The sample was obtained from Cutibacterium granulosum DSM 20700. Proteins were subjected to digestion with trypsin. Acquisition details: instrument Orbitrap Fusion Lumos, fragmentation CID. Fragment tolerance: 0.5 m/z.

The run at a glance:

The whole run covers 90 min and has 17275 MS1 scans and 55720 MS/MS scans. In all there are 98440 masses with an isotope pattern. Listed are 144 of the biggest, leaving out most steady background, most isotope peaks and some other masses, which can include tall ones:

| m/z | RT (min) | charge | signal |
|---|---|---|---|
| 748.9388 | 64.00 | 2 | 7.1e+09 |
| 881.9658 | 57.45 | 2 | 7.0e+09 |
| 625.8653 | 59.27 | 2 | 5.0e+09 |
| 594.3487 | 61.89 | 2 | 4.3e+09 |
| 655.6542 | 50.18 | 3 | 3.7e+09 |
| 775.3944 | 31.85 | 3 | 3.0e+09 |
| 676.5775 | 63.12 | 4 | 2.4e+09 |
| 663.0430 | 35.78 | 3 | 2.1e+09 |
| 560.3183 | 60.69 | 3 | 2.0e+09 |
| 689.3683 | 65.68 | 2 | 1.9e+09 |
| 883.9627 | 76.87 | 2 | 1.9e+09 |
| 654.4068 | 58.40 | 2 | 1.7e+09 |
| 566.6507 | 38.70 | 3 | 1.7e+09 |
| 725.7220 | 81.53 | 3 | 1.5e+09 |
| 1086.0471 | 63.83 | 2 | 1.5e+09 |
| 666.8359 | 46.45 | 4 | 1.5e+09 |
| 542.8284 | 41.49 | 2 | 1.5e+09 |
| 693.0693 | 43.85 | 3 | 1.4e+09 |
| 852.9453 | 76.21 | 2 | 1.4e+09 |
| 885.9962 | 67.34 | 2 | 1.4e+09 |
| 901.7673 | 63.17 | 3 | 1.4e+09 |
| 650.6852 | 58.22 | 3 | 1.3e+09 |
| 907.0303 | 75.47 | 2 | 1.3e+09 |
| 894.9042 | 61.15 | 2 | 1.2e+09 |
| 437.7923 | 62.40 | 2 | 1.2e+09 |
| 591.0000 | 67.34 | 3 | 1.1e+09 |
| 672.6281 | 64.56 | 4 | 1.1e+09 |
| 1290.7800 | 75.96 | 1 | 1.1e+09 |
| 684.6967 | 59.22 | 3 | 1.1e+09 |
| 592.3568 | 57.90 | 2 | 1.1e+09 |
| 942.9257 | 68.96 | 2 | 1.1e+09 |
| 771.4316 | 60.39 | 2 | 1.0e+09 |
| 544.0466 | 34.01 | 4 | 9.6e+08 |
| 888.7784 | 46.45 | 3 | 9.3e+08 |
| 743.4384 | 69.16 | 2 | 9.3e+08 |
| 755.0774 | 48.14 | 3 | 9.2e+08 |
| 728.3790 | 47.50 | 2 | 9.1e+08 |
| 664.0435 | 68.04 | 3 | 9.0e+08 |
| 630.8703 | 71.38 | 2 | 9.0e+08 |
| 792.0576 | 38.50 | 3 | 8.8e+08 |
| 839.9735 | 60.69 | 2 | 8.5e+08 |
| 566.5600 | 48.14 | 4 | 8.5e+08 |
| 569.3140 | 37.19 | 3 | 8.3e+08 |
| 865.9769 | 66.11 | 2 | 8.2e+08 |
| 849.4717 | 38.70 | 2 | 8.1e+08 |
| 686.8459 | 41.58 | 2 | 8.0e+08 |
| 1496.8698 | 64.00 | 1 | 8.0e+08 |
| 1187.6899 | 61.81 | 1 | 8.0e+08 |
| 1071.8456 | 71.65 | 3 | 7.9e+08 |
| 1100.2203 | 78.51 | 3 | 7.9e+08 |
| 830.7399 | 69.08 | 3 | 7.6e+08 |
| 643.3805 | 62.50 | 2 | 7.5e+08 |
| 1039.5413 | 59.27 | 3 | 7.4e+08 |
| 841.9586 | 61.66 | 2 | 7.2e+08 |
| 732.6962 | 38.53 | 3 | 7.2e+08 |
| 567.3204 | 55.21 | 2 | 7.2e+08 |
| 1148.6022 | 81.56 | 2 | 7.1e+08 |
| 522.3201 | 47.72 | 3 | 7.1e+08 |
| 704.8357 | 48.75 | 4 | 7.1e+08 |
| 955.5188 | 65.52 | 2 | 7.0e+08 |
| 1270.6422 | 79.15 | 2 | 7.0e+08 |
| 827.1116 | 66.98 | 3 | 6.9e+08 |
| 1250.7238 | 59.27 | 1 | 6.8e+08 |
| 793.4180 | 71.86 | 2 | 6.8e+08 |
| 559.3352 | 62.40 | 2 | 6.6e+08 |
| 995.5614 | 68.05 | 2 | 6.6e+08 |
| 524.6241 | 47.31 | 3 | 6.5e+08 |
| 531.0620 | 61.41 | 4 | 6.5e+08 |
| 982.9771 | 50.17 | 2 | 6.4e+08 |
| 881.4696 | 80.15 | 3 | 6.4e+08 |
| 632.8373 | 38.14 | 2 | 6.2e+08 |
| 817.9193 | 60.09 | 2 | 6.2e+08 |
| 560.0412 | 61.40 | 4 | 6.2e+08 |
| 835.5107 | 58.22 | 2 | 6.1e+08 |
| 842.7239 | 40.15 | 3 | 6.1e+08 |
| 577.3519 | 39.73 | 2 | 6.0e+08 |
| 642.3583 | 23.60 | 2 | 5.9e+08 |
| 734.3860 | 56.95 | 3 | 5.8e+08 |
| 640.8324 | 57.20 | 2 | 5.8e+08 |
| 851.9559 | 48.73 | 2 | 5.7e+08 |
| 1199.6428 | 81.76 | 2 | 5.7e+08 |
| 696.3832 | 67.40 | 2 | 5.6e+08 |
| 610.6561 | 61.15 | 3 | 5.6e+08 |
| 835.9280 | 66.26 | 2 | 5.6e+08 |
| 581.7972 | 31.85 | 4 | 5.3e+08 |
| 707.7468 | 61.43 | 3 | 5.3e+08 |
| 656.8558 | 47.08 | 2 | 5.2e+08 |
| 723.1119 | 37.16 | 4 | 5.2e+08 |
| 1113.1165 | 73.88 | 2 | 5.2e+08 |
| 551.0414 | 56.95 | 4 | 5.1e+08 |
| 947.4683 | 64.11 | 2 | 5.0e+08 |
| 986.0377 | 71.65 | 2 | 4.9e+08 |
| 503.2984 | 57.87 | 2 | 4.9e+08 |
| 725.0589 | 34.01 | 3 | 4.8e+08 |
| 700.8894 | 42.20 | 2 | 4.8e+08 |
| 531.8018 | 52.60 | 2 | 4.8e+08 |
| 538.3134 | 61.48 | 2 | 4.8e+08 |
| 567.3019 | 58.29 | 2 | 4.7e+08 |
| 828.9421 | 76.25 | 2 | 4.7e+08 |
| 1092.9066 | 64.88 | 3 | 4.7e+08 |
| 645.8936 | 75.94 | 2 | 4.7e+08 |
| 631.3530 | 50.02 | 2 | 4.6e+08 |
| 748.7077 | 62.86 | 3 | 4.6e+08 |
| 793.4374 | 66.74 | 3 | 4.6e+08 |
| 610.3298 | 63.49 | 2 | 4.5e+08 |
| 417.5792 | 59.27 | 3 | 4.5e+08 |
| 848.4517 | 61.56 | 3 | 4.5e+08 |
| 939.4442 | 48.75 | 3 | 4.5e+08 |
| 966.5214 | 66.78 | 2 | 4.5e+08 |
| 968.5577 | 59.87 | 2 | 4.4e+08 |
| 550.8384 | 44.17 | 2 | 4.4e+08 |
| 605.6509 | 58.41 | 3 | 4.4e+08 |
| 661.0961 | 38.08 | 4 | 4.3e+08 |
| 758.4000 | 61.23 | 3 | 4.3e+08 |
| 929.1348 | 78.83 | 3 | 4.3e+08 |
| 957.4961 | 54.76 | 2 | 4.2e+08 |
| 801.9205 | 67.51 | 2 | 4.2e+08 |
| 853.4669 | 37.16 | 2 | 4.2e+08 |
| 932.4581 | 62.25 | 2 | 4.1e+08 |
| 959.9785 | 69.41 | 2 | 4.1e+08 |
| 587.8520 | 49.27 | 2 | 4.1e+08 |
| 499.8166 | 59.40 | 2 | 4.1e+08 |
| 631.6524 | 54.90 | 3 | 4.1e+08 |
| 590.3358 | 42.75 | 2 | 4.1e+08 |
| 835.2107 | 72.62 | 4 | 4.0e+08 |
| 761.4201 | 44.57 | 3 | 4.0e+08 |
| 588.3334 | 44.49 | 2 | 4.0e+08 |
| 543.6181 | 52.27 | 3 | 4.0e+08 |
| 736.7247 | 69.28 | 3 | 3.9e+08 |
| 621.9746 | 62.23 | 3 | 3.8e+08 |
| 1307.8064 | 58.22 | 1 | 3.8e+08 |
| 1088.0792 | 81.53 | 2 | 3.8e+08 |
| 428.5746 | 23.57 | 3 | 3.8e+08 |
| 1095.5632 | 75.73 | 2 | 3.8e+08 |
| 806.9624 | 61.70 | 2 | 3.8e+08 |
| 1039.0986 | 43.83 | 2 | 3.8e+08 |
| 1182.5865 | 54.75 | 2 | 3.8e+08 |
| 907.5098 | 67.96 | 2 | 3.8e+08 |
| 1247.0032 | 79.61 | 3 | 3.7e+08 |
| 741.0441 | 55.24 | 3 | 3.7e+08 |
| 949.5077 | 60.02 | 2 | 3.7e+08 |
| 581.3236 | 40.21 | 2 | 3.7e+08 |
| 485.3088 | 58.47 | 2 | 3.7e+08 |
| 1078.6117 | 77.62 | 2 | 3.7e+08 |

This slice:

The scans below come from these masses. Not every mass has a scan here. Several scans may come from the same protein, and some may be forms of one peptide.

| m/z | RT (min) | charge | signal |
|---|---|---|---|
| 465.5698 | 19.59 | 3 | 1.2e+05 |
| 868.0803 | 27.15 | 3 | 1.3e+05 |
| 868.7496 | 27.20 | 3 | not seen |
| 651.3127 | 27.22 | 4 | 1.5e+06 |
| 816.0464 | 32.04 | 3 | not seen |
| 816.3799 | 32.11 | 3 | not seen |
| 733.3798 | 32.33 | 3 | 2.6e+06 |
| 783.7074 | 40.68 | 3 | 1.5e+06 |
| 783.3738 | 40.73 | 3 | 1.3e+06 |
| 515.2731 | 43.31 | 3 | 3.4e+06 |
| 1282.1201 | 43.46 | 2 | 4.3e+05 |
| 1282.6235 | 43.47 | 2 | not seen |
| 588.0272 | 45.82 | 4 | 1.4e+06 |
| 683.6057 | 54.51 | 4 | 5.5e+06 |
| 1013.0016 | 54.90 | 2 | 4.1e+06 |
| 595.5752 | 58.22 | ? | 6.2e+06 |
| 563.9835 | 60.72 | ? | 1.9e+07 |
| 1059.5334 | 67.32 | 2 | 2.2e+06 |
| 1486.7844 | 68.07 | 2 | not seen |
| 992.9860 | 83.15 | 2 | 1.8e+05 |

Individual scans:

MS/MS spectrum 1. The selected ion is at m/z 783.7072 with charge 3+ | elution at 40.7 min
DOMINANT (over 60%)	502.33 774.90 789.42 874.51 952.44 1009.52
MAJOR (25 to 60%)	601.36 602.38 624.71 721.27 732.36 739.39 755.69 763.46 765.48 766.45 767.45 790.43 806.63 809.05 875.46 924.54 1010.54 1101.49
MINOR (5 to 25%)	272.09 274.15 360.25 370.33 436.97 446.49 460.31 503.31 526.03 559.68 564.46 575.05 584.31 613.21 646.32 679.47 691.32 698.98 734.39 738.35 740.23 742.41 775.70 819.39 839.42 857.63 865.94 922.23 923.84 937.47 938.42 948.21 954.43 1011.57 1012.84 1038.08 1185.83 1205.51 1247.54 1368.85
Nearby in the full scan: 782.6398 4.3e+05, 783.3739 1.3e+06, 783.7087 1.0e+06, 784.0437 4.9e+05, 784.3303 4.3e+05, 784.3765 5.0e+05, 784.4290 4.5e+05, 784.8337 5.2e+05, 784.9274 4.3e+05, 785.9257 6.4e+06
Peak labels:
| m/z | ion |
|---|---|
| 874.51 | b15 2+ or y17 2+ |
| 952.44 | y10 |
| 502.33 | y6 |
| 1009.52 | y11 |
| 789.42 | y9 |
| 601.36 | y7 |
| 755.69 | y15 2+ |
| 809.05 | b14 2+ |
| 732.36 | y8 |
| 1010.54 | y11 M+1 |
| 624.71 | y13 2+ |
| 1101.49 | b9 |
| 738.35 | b6 |
| 698.98 | b12 2+ |
| 839.42 | b7 |
| 938.42 | b8 |
| 274.15 | b2 |
| 923.84 | b16 2+ or y18 2+ |
| 1247.54 | y13 |
| 360.25 | y4 |
| 1038.08 | y20 2+ |
| 503.31 | y6 M+1 |
| 584.31 | b5-NH3 or y7-NH3 |
Assignment: SWNNVHTVYTHGYGMVAAAGGR picked at isotope +1 [99%]

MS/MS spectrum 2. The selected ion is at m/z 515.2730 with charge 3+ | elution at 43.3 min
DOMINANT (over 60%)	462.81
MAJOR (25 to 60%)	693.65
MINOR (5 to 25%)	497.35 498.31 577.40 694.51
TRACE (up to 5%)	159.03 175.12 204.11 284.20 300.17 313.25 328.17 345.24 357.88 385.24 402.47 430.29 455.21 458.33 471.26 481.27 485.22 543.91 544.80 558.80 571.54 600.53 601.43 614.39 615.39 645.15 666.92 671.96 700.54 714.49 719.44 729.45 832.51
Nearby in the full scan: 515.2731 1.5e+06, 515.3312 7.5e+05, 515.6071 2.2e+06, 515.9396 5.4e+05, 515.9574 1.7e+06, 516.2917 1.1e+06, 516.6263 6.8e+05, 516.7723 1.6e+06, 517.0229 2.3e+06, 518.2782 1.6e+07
Peak labels:
| m/z | ion |
|---|---|
| 693.65 | y13 2+ |
| 543.91 | b11 2+ |
| 645.15 | y12 2+ |
| 328.17 | y3-NH3 |
| 485.22 | b10-H2O 2+ |
| 458.33 | y4 |
| 571.54 | y11 2+ |
Assignment: SAPFFAGGHDVIVAR [98%]

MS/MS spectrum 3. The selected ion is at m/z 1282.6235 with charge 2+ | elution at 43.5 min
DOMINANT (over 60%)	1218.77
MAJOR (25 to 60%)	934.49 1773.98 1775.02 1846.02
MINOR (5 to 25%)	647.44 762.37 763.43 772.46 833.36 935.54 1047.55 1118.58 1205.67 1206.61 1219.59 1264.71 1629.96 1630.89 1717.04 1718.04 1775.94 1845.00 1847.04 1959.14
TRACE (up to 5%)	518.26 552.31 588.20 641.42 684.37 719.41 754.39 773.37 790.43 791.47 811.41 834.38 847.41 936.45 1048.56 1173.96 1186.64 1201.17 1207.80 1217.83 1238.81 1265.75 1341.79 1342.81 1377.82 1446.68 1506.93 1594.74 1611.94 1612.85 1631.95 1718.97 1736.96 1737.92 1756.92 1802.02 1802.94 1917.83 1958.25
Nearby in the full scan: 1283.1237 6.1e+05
Peak labels:
| m/z | ion |
|---|---|
| 1775.02 | y18 M+1 |
| 1773.98 | y18 |
| 934.49 | y9 |
| 1845.00 | y19 |
| 762.37 | y7 |
| 935.54 | y9 M+1 |
| 1717.04 | y17 |
| 1205.67 | y12 |
| 1718.04 | y17 M+1 |
| 1047.55 | y10 |
| 1118.58 | y11 |
| 1629.96 | b17 |
| 647.44 | y6 |
| 1206.61 | y12 M+1 |
| 833.36 | y8 |
| 763.43 | y7 M+1 |
| 772.46 | b8-H2O |
| 1377.82 | y14 |
| 588.20 | b6-H2O |
| 1611.94 | b17-H2O |
| 790.43 | b8 |
| 1341.79 | b14-NH3 |
| 1186.64 | b12 |
| 1048.56 | y10 M+1 |
| 847.41 | b9 |
| 791.47 | b8 M+1 |
| 1342.81 | b14-NH3 M+1 |
| 719.41 | b7 |
| 1802.02 | b19 |
| 1756.92 | y18-NH3 |
| 518.26 | y5 |
Assignment: MSGTTQIAGPNQTASAITADENVSAK picked at isotope +1 [65%] / MSGTTQIAGPN[Deamidated]QTASAITADENVSAK [20%] / MSGTTQIAGPNQ[Deamidated]TASAITADENVSAK [15%]
A deamidated peptide is hard to tell from a heavier isotope of the unmodified one.

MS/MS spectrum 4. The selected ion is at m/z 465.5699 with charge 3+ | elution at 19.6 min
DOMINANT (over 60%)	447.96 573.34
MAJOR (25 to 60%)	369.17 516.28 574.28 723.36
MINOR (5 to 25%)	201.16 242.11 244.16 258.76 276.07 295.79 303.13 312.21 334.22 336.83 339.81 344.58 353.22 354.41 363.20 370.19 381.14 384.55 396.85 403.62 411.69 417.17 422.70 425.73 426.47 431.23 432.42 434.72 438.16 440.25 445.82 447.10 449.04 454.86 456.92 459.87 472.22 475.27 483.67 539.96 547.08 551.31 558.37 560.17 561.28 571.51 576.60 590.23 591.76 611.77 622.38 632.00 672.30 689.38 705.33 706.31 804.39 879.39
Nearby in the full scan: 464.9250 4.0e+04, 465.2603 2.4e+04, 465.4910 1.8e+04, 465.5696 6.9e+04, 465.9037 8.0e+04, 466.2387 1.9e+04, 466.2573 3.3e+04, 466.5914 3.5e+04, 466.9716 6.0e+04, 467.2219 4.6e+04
Peak labels:
| m/z | ion |
|---|---|
| 573.34 | y5 |
| 369.17 | y3 |
| 516.28 | y4 |
| 723.36 | b7 |
| 574.28 | y5 M+1 |
| 459.87 | precursor-H2O 3+ |
| 576.60 | y11 2+ |
| 705.33 | b7-H2O |
| 353.22 | a3 or b7-H2O 2+ |
| 672.30 | y6 |
| 879.39 | b9 |
| 303.13 | b6-NH3 2+ or b6-H2O 2+ |
| 312.21 | y2 |
| 804.39 | b8-H2O |
| 440.25 | b9 2+ |
| 336.83 | y6 2+ |
| 422.70 | y8 2+ |
| 244.16 | b2 |
| 622.38 | b6 |
| 551.31 | b5 |
| 472.22 | y9 2+ |
| 363.20 | b3-H2O |
| 381.14 | b3 |
| 370.19 | y3 M+1 |
| 411.69 | b8 2+ |
Assignment: NEHAVATVGFGHR [99%]

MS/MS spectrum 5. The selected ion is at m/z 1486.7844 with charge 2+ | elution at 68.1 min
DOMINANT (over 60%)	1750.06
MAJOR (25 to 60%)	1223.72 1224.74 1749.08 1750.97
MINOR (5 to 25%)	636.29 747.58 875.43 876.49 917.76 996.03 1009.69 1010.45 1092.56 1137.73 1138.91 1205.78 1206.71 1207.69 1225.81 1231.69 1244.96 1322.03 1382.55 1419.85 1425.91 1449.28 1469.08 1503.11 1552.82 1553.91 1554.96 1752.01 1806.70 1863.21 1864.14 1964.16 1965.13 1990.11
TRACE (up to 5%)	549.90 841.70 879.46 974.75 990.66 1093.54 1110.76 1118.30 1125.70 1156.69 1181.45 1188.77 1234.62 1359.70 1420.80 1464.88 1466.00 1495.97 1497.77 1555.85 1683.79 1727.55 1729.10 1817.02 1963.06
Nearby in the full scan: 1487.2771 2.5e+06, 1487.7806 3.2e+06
Peak labels:
| m/z | ion |
|---|---|
| 1749.08 | y16 |
| 1223.72 | b13 |
| 1224.74 | b13 M+1 |
| 1205.78 | b13-H2O |
| 747.58 | y6 |
| 1009.69 | b11 |
| 1419.85 | b15 |
| 1137.73 | y9 |
| 1092.56 | b12-H2O |
| 1553.91 | y14 M+1 |
| 1552.82 | y14 |
| 1138.91 | y9 M+1 |
| 879.46 | b10-NH3 |
| 1963.06 | y18 |
| 1817.02 | b20-H2O |
| 1495.97 | y13 |
| 1110.76 | b12 |
| 974.75 | y8 |
Assignment: GSASATHGNLLTLPVGGGLMYVQPIYAQR picked at isotope +1 [90%]

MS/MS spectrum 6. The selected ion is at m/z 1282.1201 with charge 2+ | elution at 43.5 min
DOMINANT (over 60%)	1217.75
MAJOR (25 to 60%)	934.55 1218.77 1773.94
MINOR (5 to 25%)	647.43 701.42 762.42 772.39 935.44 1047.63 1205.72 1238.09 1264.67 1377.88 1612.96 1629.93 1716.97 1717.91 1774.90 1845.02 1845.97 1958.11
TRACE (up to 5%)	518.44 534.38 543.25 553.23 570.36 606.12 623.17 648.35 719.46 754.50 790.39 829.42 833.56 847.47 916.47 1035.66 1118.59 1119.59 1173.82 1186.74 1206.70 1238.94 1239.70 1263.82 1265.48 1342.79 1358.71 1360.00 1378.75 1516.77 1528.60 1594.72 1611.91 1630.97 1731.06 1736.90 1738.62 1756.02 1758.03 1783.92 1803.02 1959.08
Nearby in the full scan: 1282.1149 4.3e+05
Peak labels:
| m/z | ion |
|---|---|
| 1773.94 | y18 |
| 934.55 | y9 |
| 1845.02 | y19 |
| 1774.90 | y18 M+1 |
| 1845.97 | y19 M+1 |
| 1716.97 | y17 |
| 1047.63 | y10 |
| 1205.72 | y12 |
| 762.42 | y7 |
| 1629.93 | b17 |
| 935.44 | y9 M+1 |
| 1717.91 | y17 M+1 |
| 772.39 | b8-H2O |
| 1958.11 | y20 |
| 647.43 | y6 |
| 1377.88 | y14 |
| 701.42 | b7-H2O |
| 1612.96 | b17-NH3 |
| 1206.70 | y12 M+1 |
| 790.39 | b8 |
| 833.56 | y8 |
| 1611.91 | b17-H2O |
| 1118.59 | y11 |
| 719.46 | b7 |
| 1731.06 | b18 |
| 1186.74 | b12 |
| 1378.75 | y14 M+1 |
| 1516.77 | b16 |
| 847.47 | b9 |
| 1959.08 | y20 M+1 |
| 1756.02 | y18-H2O |
| 829.42 | b9-H2O |
| 1630.97 | b17 M+1 |
| 1358.71 | b14 |
| 1783.92 | b19-H2O |
| 1119.59 | y11 M+1 |
| 518.44 | y5 |
| 648.35 | y6 M+1 |
Assignment: MSGTTQIAGPNQTASAITADENVSAK [99%]

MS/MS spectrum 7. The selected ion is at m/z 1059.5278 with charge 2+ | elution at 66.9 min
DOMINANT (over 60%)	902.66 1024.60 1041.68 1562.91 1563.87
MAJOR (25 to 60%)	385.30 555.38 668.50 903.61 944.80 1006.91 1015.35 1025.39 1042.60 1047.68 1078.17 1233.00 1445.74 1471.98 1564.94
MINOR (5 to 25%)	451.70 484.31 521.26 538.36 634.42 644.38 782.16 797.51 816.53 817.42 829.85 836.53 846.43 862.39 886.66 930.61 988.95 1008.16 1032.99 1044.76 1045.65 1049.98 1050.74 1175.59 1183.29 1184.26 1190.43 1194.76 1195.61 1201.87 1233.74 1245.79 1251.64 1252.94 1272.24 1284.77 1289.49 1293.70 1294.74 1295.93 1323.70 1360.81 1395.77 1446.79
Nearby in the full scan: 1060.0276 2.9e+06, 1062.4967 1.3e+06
Peak labels: nothing assigned
Assignment: no confident match

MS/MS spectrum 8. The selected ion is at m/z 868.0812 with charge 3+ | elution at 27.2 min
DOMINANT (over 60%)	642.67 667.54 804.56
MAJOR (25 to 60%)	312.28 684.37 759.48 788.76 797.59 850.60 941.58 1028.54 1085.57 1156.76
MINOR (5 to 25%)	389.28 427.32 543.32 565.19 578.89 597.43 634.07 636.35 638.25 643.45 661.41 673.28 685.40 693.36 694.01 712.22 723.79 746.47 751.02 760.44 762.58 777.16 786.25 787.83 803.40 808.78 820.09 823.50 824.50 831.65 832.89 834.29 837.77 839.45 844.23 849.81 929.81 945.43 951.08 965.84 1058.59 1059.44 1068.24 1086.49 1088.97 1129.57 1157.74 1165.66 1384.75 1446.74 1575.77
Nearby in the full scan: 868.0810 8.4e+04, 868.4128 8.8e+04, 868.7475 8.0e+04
Peak labels:
| m/z | ion |
|---|---|
| 667.54 | b12 2+ |
| 759.48 | b14 2+ |
| 1085.57 | y11 |
| 312.28 | y2 |
| 1156.76 | y12 |
| 797.59 | y7 |
| 1028.54 | y10 |
| 684.37 | y6 |
| 941.58 | y9 |
| 723.79 | b13 2+ |
| 543.32 | y11 2+ |
| 1086.49 | y11 M+1 |
| 787.83 | b15 2+ |
| 951.08 | b19-H2O 2+ |
| 1384.75 | y14 |
| 945.43 | b8 |
| 673.28 | b5 |
| 965.84 | y20 2+ |
| 578.89 | y12 2+ |
| 597.43 | y5 |
| 831.65 | b16 2+ |
| 1157.74 | y12 M+1 |
| 1446.74 | b13 |
| 1129.57 | b10-H2O |
| 685.40 | y6 M+1 |
| 427.32 | y3 |
Assignment: RHYTDSGQTTADLAGSGSLSVADHR [99%]

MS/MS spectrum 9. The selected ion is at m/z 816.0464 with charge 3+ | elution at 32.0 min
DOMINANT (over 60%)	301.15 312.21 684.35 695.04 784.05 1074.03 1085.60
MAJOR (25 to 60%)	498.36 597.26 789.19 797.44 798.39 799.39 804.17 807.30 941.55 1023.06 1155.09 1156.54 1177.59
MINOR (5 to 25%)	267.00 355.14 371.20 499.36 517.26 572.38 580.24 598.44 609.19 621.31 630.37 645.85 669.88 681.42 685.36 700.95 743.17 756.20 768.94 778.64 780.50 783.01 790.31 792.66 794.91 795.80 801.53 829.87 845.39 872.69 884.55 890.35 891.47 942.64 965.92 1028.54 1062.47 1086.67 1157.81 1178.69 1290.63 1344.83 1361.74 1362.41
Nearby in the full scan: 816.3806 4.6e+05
Against scan 8, this peptide measures about 156.10 Da lighter. Shared peaks include scan 8's y2, y5, y6, y7, y9, y10, y11 and y12. Moved by the same mass, divided by the ion's charge: scan 8's b5 to 517.26 (b4 here), b8 to 789.19 (b7 here), b13 to 1290.63 (b12 here), b13 2+ to 645.85 (b12 2+ here), b14 2+ to 681.42 (b13 2+ here).
Peak labels:
| m/z | ion |
|---|---|
| 684.35 | y6 |
| 1085.60 | y11 |
| 312.21 | y2 |
| 301.15 | b2 |
| 797.44 | y7 |
| 498.36 | y4 |
| 1177.59 | b11 |
| 941.55 | y9 |
| 1156.54 | y12 |
| 789.19 | b7 |
| 1023.06 | y21 2+ |
| 597.26 | y5 |
| 1155.09 | y23 2+ |
| 884.55 | y8 |
| 890.35 | b8 |
| 1086.67 | y11 M+1 |
| 580.24 | y5-NH3 or b11-H2O 2+ |
| 1290.63 | b12 |
| 1178.69 | b11 M+1 |
| 780.50 | y7-NH3 |
| 1028.54 | y10 |
| 517.26 | b4 |
| 965.92 | y20 2+ or b20-H2O 2+ |
| 645.85 | b12 2+ |
| 942.64 | y9 M+1 |
| 700.95 | b14-H2O 2+ |
| 790.31 | b7 M+1 |
| 829.87 | y17 2+ |
| 1062.47 | b10 |
| 499.36 | y4 M+1 |
| 681.42 | b13 2+ |
| 891.47 | b8 M+1 |
| 685.36 | y6 M+1 |
| 1361.74 | b13 |
Assignment: HYTDSGQTTADLAGSGSLSVADHR [99%]

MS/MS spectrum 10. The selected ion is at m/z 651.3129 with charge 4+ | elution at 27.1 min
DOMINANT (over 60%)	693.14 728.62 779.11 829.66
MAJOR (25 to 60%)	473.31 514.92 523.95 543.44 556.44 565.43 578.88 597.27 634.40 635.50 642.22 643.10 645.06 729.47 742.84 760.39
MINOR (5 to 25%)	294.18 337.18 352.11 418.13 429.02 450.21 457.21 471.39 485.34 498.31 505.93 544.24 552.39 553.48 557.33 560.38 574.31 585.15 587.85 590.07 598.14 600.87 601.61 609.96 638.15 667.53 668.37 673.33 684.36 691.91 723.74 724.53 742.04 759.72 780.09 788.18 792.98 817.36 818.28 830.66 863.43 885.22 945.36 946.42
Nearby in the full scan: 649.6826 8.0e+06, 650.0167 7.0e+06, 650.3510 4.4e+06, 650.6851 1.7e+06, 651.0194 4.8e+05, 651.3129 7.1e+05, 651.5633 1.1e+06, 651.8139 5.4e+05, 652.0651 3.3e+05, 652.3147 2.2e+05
The same neutral mass as scan 8, at another charge and at about the same time. The peaks in common include that scan's b5, b8, b12 2+, b15 2+, y5, y6, y11 2+ and y12 2+.
Peak labels:
| m/z | ion |
|---|---|
| 728.62 | y15 2+ |
| 829.66 | y17 2+ |
| 779.11 | y16 2+ |
| 693.14 | y14 2+ |
| 473.31 | b8 2+ |
| 523.95 | b9 2+ |
| 578.88 | y12 2+ |
| 543.44 | y11 2+ |
| 760.39 | b6 |
| 635.50 | y13 2+ |
| 597.27 | y5 |
| 667.53 | b12 2+ |
| 684.36 | y6 |
| 817.36 | b7 |
| 673.33 | b5 |
| 294.18 | b2 or y2-H2O |
| 609.96 | b11 2+ |
| 945.36 | b8 |
| 337.18 | b5 2+ |
| 818.28 | b7 M+1 |
| 498.31 | y4 |
| 598.14 | y5 M+1 |
| 457.21 | b3 |
| 788.18 | b15 2+ |
| 946.42 | b8 M+1 |
Assignment: RHYTDSGQTTADLAGSGSLSVADHR [99%]

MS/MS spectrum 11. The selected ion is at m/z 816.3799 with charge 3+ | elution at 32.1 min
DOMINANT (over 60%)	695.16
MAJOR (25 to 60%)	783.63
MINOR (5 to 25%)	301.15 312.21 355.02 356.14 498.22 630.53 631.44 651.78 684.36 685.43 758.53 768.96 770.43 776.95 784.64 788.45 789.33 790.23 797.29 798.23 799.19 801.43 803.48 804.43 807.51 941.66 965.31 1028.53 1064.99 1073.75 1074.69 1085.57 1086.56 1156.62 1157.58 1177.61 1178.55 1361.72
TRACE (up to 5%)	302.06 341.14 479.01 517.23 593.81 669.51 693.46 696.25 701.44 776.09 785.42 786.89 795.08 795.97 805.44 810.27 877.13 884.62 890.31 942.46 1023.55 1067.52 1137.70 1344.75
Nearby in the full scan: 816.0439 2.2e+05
Peak labels:
| m/z | ion |
|---|---|
| 1085.57 | y11 |
| 312.21 | y2 |
| 684.36 | y6 |
| 1073.75 | y22 2+ |
| 1156.62 | y12 |
| 1064.99 | y22-NH3 2+ or y22-H2O 2+ |
| 301.15 | b2 |
| 1086.56 | y11 M+1 |
| 941.66 | y9 |
| 1157.58 | y12 M+1 |
| 498.22 | y4 |
| 789.33 | b7 |
| 1028.53 | y10 |
| 1177.61 | b11 |
| 685.43 | y6 M+1 |
| 1361.72 | b13 |
| 790.23 | b7 M+1 |
| 890.31 | b8 |
| 517.23 | b4 |
| 1067.52 | y11-H2O |
| 942.46 | y9 M+1 |
Assignment: HYTDSGQTTADLAGSGSLSVADHR picked at isotope +1 [90%]

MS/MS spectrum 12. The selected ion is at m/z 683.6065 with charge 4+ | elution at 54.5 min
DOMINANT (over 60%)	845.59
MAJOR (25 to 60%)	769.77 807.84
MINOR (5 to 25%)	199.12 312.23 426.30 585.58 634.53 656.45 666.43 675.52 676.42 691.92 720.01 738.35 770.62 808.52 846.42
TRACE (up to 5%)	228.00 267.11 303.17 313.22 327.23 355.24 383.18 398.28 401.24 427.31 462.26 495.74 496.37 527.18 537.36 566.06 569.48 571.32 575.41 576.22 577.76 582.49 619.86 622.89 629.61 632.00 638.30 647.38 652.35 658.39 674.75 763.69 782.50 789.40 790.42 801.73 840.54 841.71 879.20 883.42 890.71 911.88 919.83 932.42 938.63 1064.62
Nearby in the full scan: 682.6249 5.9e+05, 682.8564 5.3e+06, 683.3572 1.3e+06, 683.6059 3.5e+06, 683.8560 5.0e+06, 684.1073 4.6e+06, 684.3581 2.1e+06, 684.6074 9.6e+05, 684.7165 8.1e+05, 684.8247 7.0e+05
Peak labels:
| m/z | ion |
|---|---|
| 845.59 | y23 3+ |
| 769.77 | y21 3+ |
| 807.84 | y22 3+ |
| 426.30 | b4 |
| 312.23 | b3 |
| 199.12 | b2 |
| 720.01 | y14 2+ |
| 571.32 | y5 |
| 427.31 | b4 M+1 |
Assignment: VVLNPNIHNEYGPDFAADHGLVLAR [90%]

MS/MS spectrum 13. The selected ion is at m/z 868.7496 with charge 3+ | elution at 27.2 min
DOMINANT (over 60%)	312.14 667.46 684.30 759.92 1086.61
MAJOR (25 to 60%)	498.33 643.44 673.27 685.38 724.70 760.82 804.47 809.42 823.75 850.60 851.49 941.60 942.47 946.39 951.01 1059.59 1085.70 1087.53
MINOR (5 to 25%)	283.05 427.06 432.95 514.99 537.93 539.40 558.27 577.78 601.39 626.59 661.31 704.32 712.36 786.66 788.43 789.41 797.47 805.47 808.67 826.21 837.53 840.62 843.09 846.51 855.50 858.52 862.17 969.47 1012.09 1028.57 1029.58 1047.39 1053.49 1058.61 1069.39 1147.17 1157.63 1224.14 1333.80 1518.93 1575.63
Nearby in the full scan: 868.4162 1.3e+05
Peak labels:
| m/z | ion |
|---|---|
| 684.30 | y6 |
| 759.92 | b14 2+ |
| 312.14 | y2 |
| 941.60 | y9 |
| 946.39 | b8 |
| 1085.70 | y11 |
| 724.70 | b13 2+ |
| 673.27 | b5 |
| 498.33 | y4 |
| 685.38 | y6 M+1 |
| 788.43 | b15 2+ |
| 1047.39 | b9 |
| 1053.49 | b21 2+ |
| 797.47 | y7 |
| 1029.58 | b9-H2O |
| 1028.57 | y10 |
| 514.99 | y10 2+ |
| 558.27 | b4 |
| 1224.14 | y24 2+ |
| 427.06 | y3 |
| 1575.63 | b15 |
Assignment: RHYTDSGQ[Deamidated]TTADLAGSGSLSVADHR picked at isotope +1 [55%] / RHYTDSGQTTADLAGSGSLSVADHR picked at isotope +2 [35%]
A deamidated peptide is hard to tell from a heavier isotope of the unmodified one.

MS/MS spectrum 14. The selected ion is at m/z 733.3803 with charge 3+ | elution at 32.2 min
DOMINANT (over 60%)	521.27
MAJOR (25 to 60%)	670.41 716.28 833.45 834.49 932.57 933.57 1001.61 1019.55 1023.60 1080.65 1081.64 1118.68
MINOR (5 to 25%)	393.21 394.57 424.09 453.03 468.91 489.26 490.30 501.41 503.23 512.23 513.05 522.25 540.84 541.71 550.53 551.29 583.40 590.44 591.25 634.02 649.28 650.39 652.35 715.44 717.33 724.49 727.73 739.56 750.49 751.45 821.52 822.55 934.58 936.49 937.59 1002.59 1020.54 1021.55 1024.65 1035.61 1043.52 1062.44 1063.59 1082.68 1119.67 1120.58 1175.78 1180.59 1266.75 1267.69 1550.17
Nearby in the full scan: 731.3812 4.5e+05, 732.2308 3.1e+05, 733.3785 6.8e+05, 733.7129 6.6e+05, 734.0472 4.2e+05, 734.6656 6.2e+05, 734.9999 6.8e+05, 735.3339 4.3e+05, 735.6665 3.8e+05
Peak labels:
| m/z | ion |
|---|---|
| 521.27 | y5 |
| 1080.65 | y11 |
| 932.57 | b8 |
| 1023.60 | y10 |
| 833.45 | b7 |
| 1019.55 | b9 |
| 1001.61 | b9-H2O |
| 1081.64 | y11 M+1 |
| 933.57 | b8 M+1 |
| 834.49 | b7 M+1 |
| 670.41 | b6 |
| 1118.68 | b10 |
| 750.49 | y7 |
| 522.25 | y5 M+1 |
| 1119.67 | b10 M+1 |
| 936.49 | y9 |
| 1020.54 | b9 M+1 |
| 649.28 | y6 |
| 583.40 | b5 |
| 821.52 | y8 |
| 634.02 | y13 2+ |
| 1024.65 | y10 M+1 |
| 727.73 | precursor-H2O 3+ |
| 590.44 | y12 2+ |
| 1175.78 | b11 |
| 937.59 | y9 M+1 |
| 751.45 | y7 M+1 |
| 652.35 | b6-H2O |
| 468.91 | y9 2+ |
| 540.84 | y11 2+ |
| 503.23 | y5-H2O or y10-H2O 2+ |
| 1266.75 | y13 |
| 650.39 | y6 M+1 |
| 424.09 | y4 |
Assignment: RQNLASYVSVGSDATKPGYGK [99%]

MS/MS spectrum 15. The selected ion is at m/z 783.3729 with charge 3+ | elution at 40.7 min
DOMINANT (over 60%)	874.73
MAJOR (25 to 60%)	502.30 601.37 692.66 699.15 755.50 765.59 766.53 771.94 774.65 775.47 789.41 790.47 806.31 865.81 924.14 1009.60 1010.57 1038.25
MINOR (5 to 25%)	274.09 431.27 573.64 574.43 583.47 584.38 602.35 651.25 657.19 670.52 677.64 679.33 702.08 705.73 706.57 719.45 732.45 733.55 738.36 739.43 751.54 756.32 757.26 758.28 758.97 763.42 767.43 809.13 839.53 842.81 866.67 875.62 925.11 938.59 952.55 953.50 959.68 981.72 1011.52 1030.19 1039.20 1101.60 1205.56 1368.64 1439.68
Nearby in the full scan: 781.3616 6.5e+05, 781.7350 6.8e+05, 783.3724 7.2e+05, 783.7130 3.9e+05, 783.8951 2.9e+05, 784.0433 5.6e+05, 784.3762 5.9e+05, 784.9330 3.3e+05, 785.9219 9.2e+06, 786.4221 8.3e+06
Peak labels:
| m/z | ion |
|---|---|
| 874.73 | y17 2+ or b15 2+ |
| 601.37 | y7 or b5 |
| 1009.60 | y11 |
| 789.41 | y9 |
| 502.30 | y6 or b4 |
| 1038.25 | y20 2+ |
| 755.50 | y15 2+ |
| 699.15 | b12 2+ |
| 692.66 | y20 3+ |
| 806.31 | y16 2+ |
| 1010.57 | y11 M+1 |
| 790.47 | y9 M+1 |
| 924.14 | y18 2+ or b16 2+ |
| 952.55 | y10 |
| 732.45 | y8 |
| 431.27 | y5 |
| 809.13 | b14 2+ |
| 738.36 | b6 |
| 953.50 | y10 M+1 |
| 1101.60 | b9 |
| 584.38 | y7-NH3 or b5-NH3 |
| 274.09 | b2 |
| 839.53 | b7 |
| 733.55 | y8 M+1 |
| 670.52 | b11 2+ |
| 938.59 | b8 |
| 959.68 | b17 2+ |
Assignment: SWNNVHTVYTHGYGMVAAAGGR [99%]

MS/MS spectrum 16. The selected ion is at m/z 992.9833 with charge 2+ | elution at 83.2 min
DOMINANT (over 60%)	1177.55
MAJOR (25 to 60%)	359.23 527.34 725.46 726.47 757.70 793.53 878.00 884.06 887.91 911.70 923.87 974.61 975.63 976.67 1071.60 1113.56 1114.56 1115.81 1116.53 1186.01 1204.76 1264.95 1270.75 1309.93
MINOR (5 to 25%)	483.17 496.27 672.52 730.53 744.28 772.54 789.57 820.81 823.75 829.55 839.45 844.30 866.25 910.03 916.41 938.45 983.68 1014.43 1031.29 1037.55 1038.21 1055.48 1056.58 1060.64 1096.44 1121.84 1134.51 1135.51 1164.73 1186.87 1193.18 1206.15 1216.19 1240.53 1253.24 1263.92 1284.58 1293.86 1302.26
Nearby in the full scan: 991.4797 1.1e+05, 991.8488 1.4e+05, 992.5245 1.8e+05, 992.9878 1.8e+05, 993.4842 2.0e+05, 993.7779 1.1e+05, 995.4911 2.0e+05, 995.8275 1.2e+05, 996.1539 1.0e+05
Peak labels:
| m/z | ion |
|---|---|
| 1270.75 | b12 |
| 983.68 | b9-H2O |
| 772.54 | y6 |
Assignment: C[Carbamidomethyl]VDSPAEELPDGWVVRR [50%]

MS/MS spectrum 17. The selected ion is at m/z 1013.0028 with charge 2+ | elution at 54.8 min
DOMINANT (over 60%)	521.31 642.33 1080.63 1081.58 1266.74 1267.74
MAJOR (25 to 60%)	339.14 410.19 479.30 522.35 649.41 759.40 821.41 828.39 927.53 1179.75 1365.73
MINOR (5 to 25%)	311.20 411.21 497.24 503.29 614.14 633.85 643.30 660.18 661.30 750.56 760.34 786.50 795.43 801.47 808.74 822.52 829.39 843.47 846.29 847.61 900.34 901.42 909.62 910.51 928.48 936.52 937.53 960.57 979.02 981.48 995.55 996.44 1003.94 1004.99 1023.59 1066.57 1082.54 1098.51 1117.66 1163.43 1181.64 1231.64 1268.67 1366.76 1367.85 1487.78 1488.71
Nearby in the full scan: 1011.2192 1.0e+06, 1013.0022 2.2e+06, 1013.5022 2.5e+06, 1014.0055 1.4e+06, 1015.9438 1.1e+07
Relative to scan 14, this peptide measures about 173.13 Da lighter. Recurring here: scan 14's y6, y7, y8, y9, y10, y11, y13 and y13 2+. Moved by the same mass: that scan's b5 to 410.19 (b4 here), b6 to 497.24 (b5 here), b7 to 660.18 (b6 here), b8 to 759.40 (b7 here), b9 to 846.29 (b8 here).
Peak labels:
| m/z | ion |
|---|---|
| 521.31 | y5 |
| 642.33 | b6-H2O |
| 1080.63 | y11 |
| 1266.74 | y13 |
| 1267.74 | y13 M+1 |
| 759.40 | b7 |
| 410.19 | b4 |
| 339.14 | b3 |
| 522.35 | y5 M+1 |
| 821.41 | y8 |
| 1179.75 | y12 |
| 479.30 | b5-H2O |
| 927.53 | b9-H2O |
| 649.41 | y6 |
| 828.39 | b8-H2O |
| 1365.73 | y14 |
| 822.52 | y8 M+1 |
| 760.34 | b7 M+1 |
| 1366.76 | y14 M+1 |
| 1487.78 | b15-NH3 |
| 411.21 | b4 M+1 |
| 750.56 | y7 |
| 660.18 | b6 |
| 1488.71 | b15-NH3 M+1 |
| 311.20 | a3 |
| 1023.59 | y10 |
| 497.24 | b5 |
| 1003.94 | precursor-H2O 2+ |
| 846.29 | b8 |
| 808.74 | y16 2+ |
| 633.85 | y13 2+ |
| 900.34 | y18 2+ |
| 936.52 | y9 |
| 801.47 | b16 2+ |
Assignment: [Gln->pyro-Glu]-QNLASYVSVGSDATKPGYGK [99%]

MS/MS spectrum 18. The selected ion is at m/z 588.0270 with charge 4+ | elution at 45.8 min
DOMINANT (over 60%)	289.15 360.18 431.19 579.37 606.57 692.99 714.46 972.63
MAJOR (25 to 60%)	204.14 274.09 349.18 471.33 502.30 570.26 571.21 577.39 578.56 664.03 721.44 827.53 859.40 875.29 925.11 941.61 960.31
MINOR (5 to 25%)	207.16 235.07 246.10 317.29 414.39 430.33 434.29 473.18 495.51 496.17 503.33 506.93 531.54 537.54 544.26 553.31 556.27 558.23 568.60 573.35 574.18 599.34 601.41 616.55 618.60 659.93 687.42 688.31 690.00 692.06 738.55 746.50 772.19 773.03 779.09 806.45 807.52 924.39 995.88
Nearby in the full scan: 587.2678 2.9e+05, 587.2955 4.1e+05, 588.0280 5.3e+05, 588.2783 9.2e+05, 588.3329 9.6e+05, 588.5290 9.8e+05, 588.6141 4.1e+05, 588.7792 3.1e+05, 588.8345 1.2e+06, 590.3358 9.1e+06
Peak labels:
| m/z | ion |
|---|---|
| 360.18 | y4 |
| 431.19 | y5 |
| 692.99 | y20 3+ |
| 289.15 | y3 |
| 502.30 | y6 |
| 875.29 | b15 2+ |
| 664.03 | b18 3+ |
| 274.09 | b2 |
| 960.31 | b17 2+ |
| 246.10 | a2 |
| 924.39 | b16 2+ or y18 2+ |
| 601.41 | y7 |
| 503.33 | y6 M+1 |
Assignment: SWNN[Deamidated]VHTVYTHGYGMVAAAGGR [30%] / SWN[Deamidated]NVHTVYTHGYGMVAAAGGR [30%]
Too few site-determining ions to place the modification firmly.

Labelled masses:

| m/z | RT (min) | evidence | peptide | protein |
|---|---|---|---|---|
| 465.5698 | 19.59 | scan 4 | NEHAVATVGFGHR | UTP--glucose-1-phosphate uridylyltransferase (A0A9X5R2G1) |
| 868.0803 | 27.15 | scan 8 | RHYTDSGQTTADLAGSGSLSVADHR | UTP--glucose-1-phosphate uridylyltransferase (A0A9X5R2G1) |
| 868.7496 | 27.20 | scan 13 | RHYTDSGQ[Deamidated]TTADLAGSGSLSVADHR picked at isotope +1 (uncertain) | UTP--glucose-1-phosphate uridylyltransferase (A0A9X5R2G1) |
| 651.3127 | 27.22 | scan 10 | RHYTDSGQTTADLAGSGSLSVADHR | UTP--glucose-1-phosphate uridylyltransferase (A0A9X5R2G1) |
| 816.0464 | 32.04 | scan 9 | HYTDSGQTTADLAGSGSLSVADHR | UTP--glucose-1-phosphate uridylyltransferase (A0A9X5R2G1) |
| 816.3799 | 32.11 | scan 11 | HYTDSGQTTADLAGSGSLSVADHR picked at isotope +1 | UTP--glucose-1-phosphate uridylyltransferase (A0A9X5R2G1) |
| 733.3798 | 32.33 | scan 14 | RQNLASYVSVGSDATKPGYGK | Uncharacterized protein (U1GIG1) |
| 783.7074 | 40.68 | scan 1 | SWNNVHTVYTHGYGMVAAAGGR picked at isotope +1 | Uncharacterized protein (U1GIG1) |
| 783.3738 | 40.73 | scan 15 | SWNNVHTVYTHGYGMVAAAGGR | Uncharacterized protein (U1GIG1) |
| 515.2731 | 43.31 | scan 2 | SAPFFAGGHDVIVAR | UTP--glucose-1-phosphate uridylyltransferase (A0A9X5R2G1) |
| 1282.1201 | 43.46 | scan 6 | MSGTTQIAGPNQTASAITADENVSAK | Uncharacterized protein (U1GIG1) |
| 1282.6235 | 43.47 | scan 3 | MSGTTQIAGPNQTASAITADENVSAK picked at isotope +1 (uncertain) | Uncharacterized protein (U1GIG1) |
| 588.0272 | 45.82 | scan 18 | SWNN[Deamidated]VHTVYTHGYGMVAAAGGR (only a guess) | Uncharacterized protein (U1GIG1), if the peptide is right |
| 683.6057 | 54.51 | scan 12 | VVLNPNIHNEYGPDFAADHGLVLAR | UTP--glucose-1-phosphate uridylyltransferase (A0A9X5R2G1) |
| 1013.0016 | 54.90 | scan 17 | [Gln->pyro-Glu]-QNLASYVSVGSDATKPGYGK | Uncharacterized protein (U1GIG1) |
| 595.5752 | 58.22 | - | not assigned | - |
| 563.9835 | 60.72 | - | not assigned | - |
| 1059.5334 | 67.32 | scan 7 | not assigned | - |
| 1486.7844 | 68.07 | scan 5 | GSASATHGNLLTLPVGGGLMYVQPIYAQR picked at isotope +1 | Uncharacterized protein (U1GIG1) |
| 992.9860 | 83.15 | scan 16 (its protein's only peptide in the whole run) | C[Carbamidomethyl]VDSPAEELPDGWVVRR (only a guess) | Cobalt-precorrin-6x reductase (U1F7D0), if the peptide is right (rests on one peptide) |

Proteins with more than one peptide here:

- Scans 1, 3, 5, 6, 14, 15 and 17: 5 peptides of Uncharacterized protein (H641_02157, U1GIG1). These scans cover residues 442-463, 771-791, 797-822 and 830-858 of its 1006 residues. Scan 18 may belong here too.
- Scans 2, 4, 8, 9, 10, 11, 12 and 13: 5 peptides of UTP--glucose-1-phosphate uridylyltransferase (L860_09040, A0A9X5R2G1). These scans cover residues 177-216 and 277-314 of its 443 residues.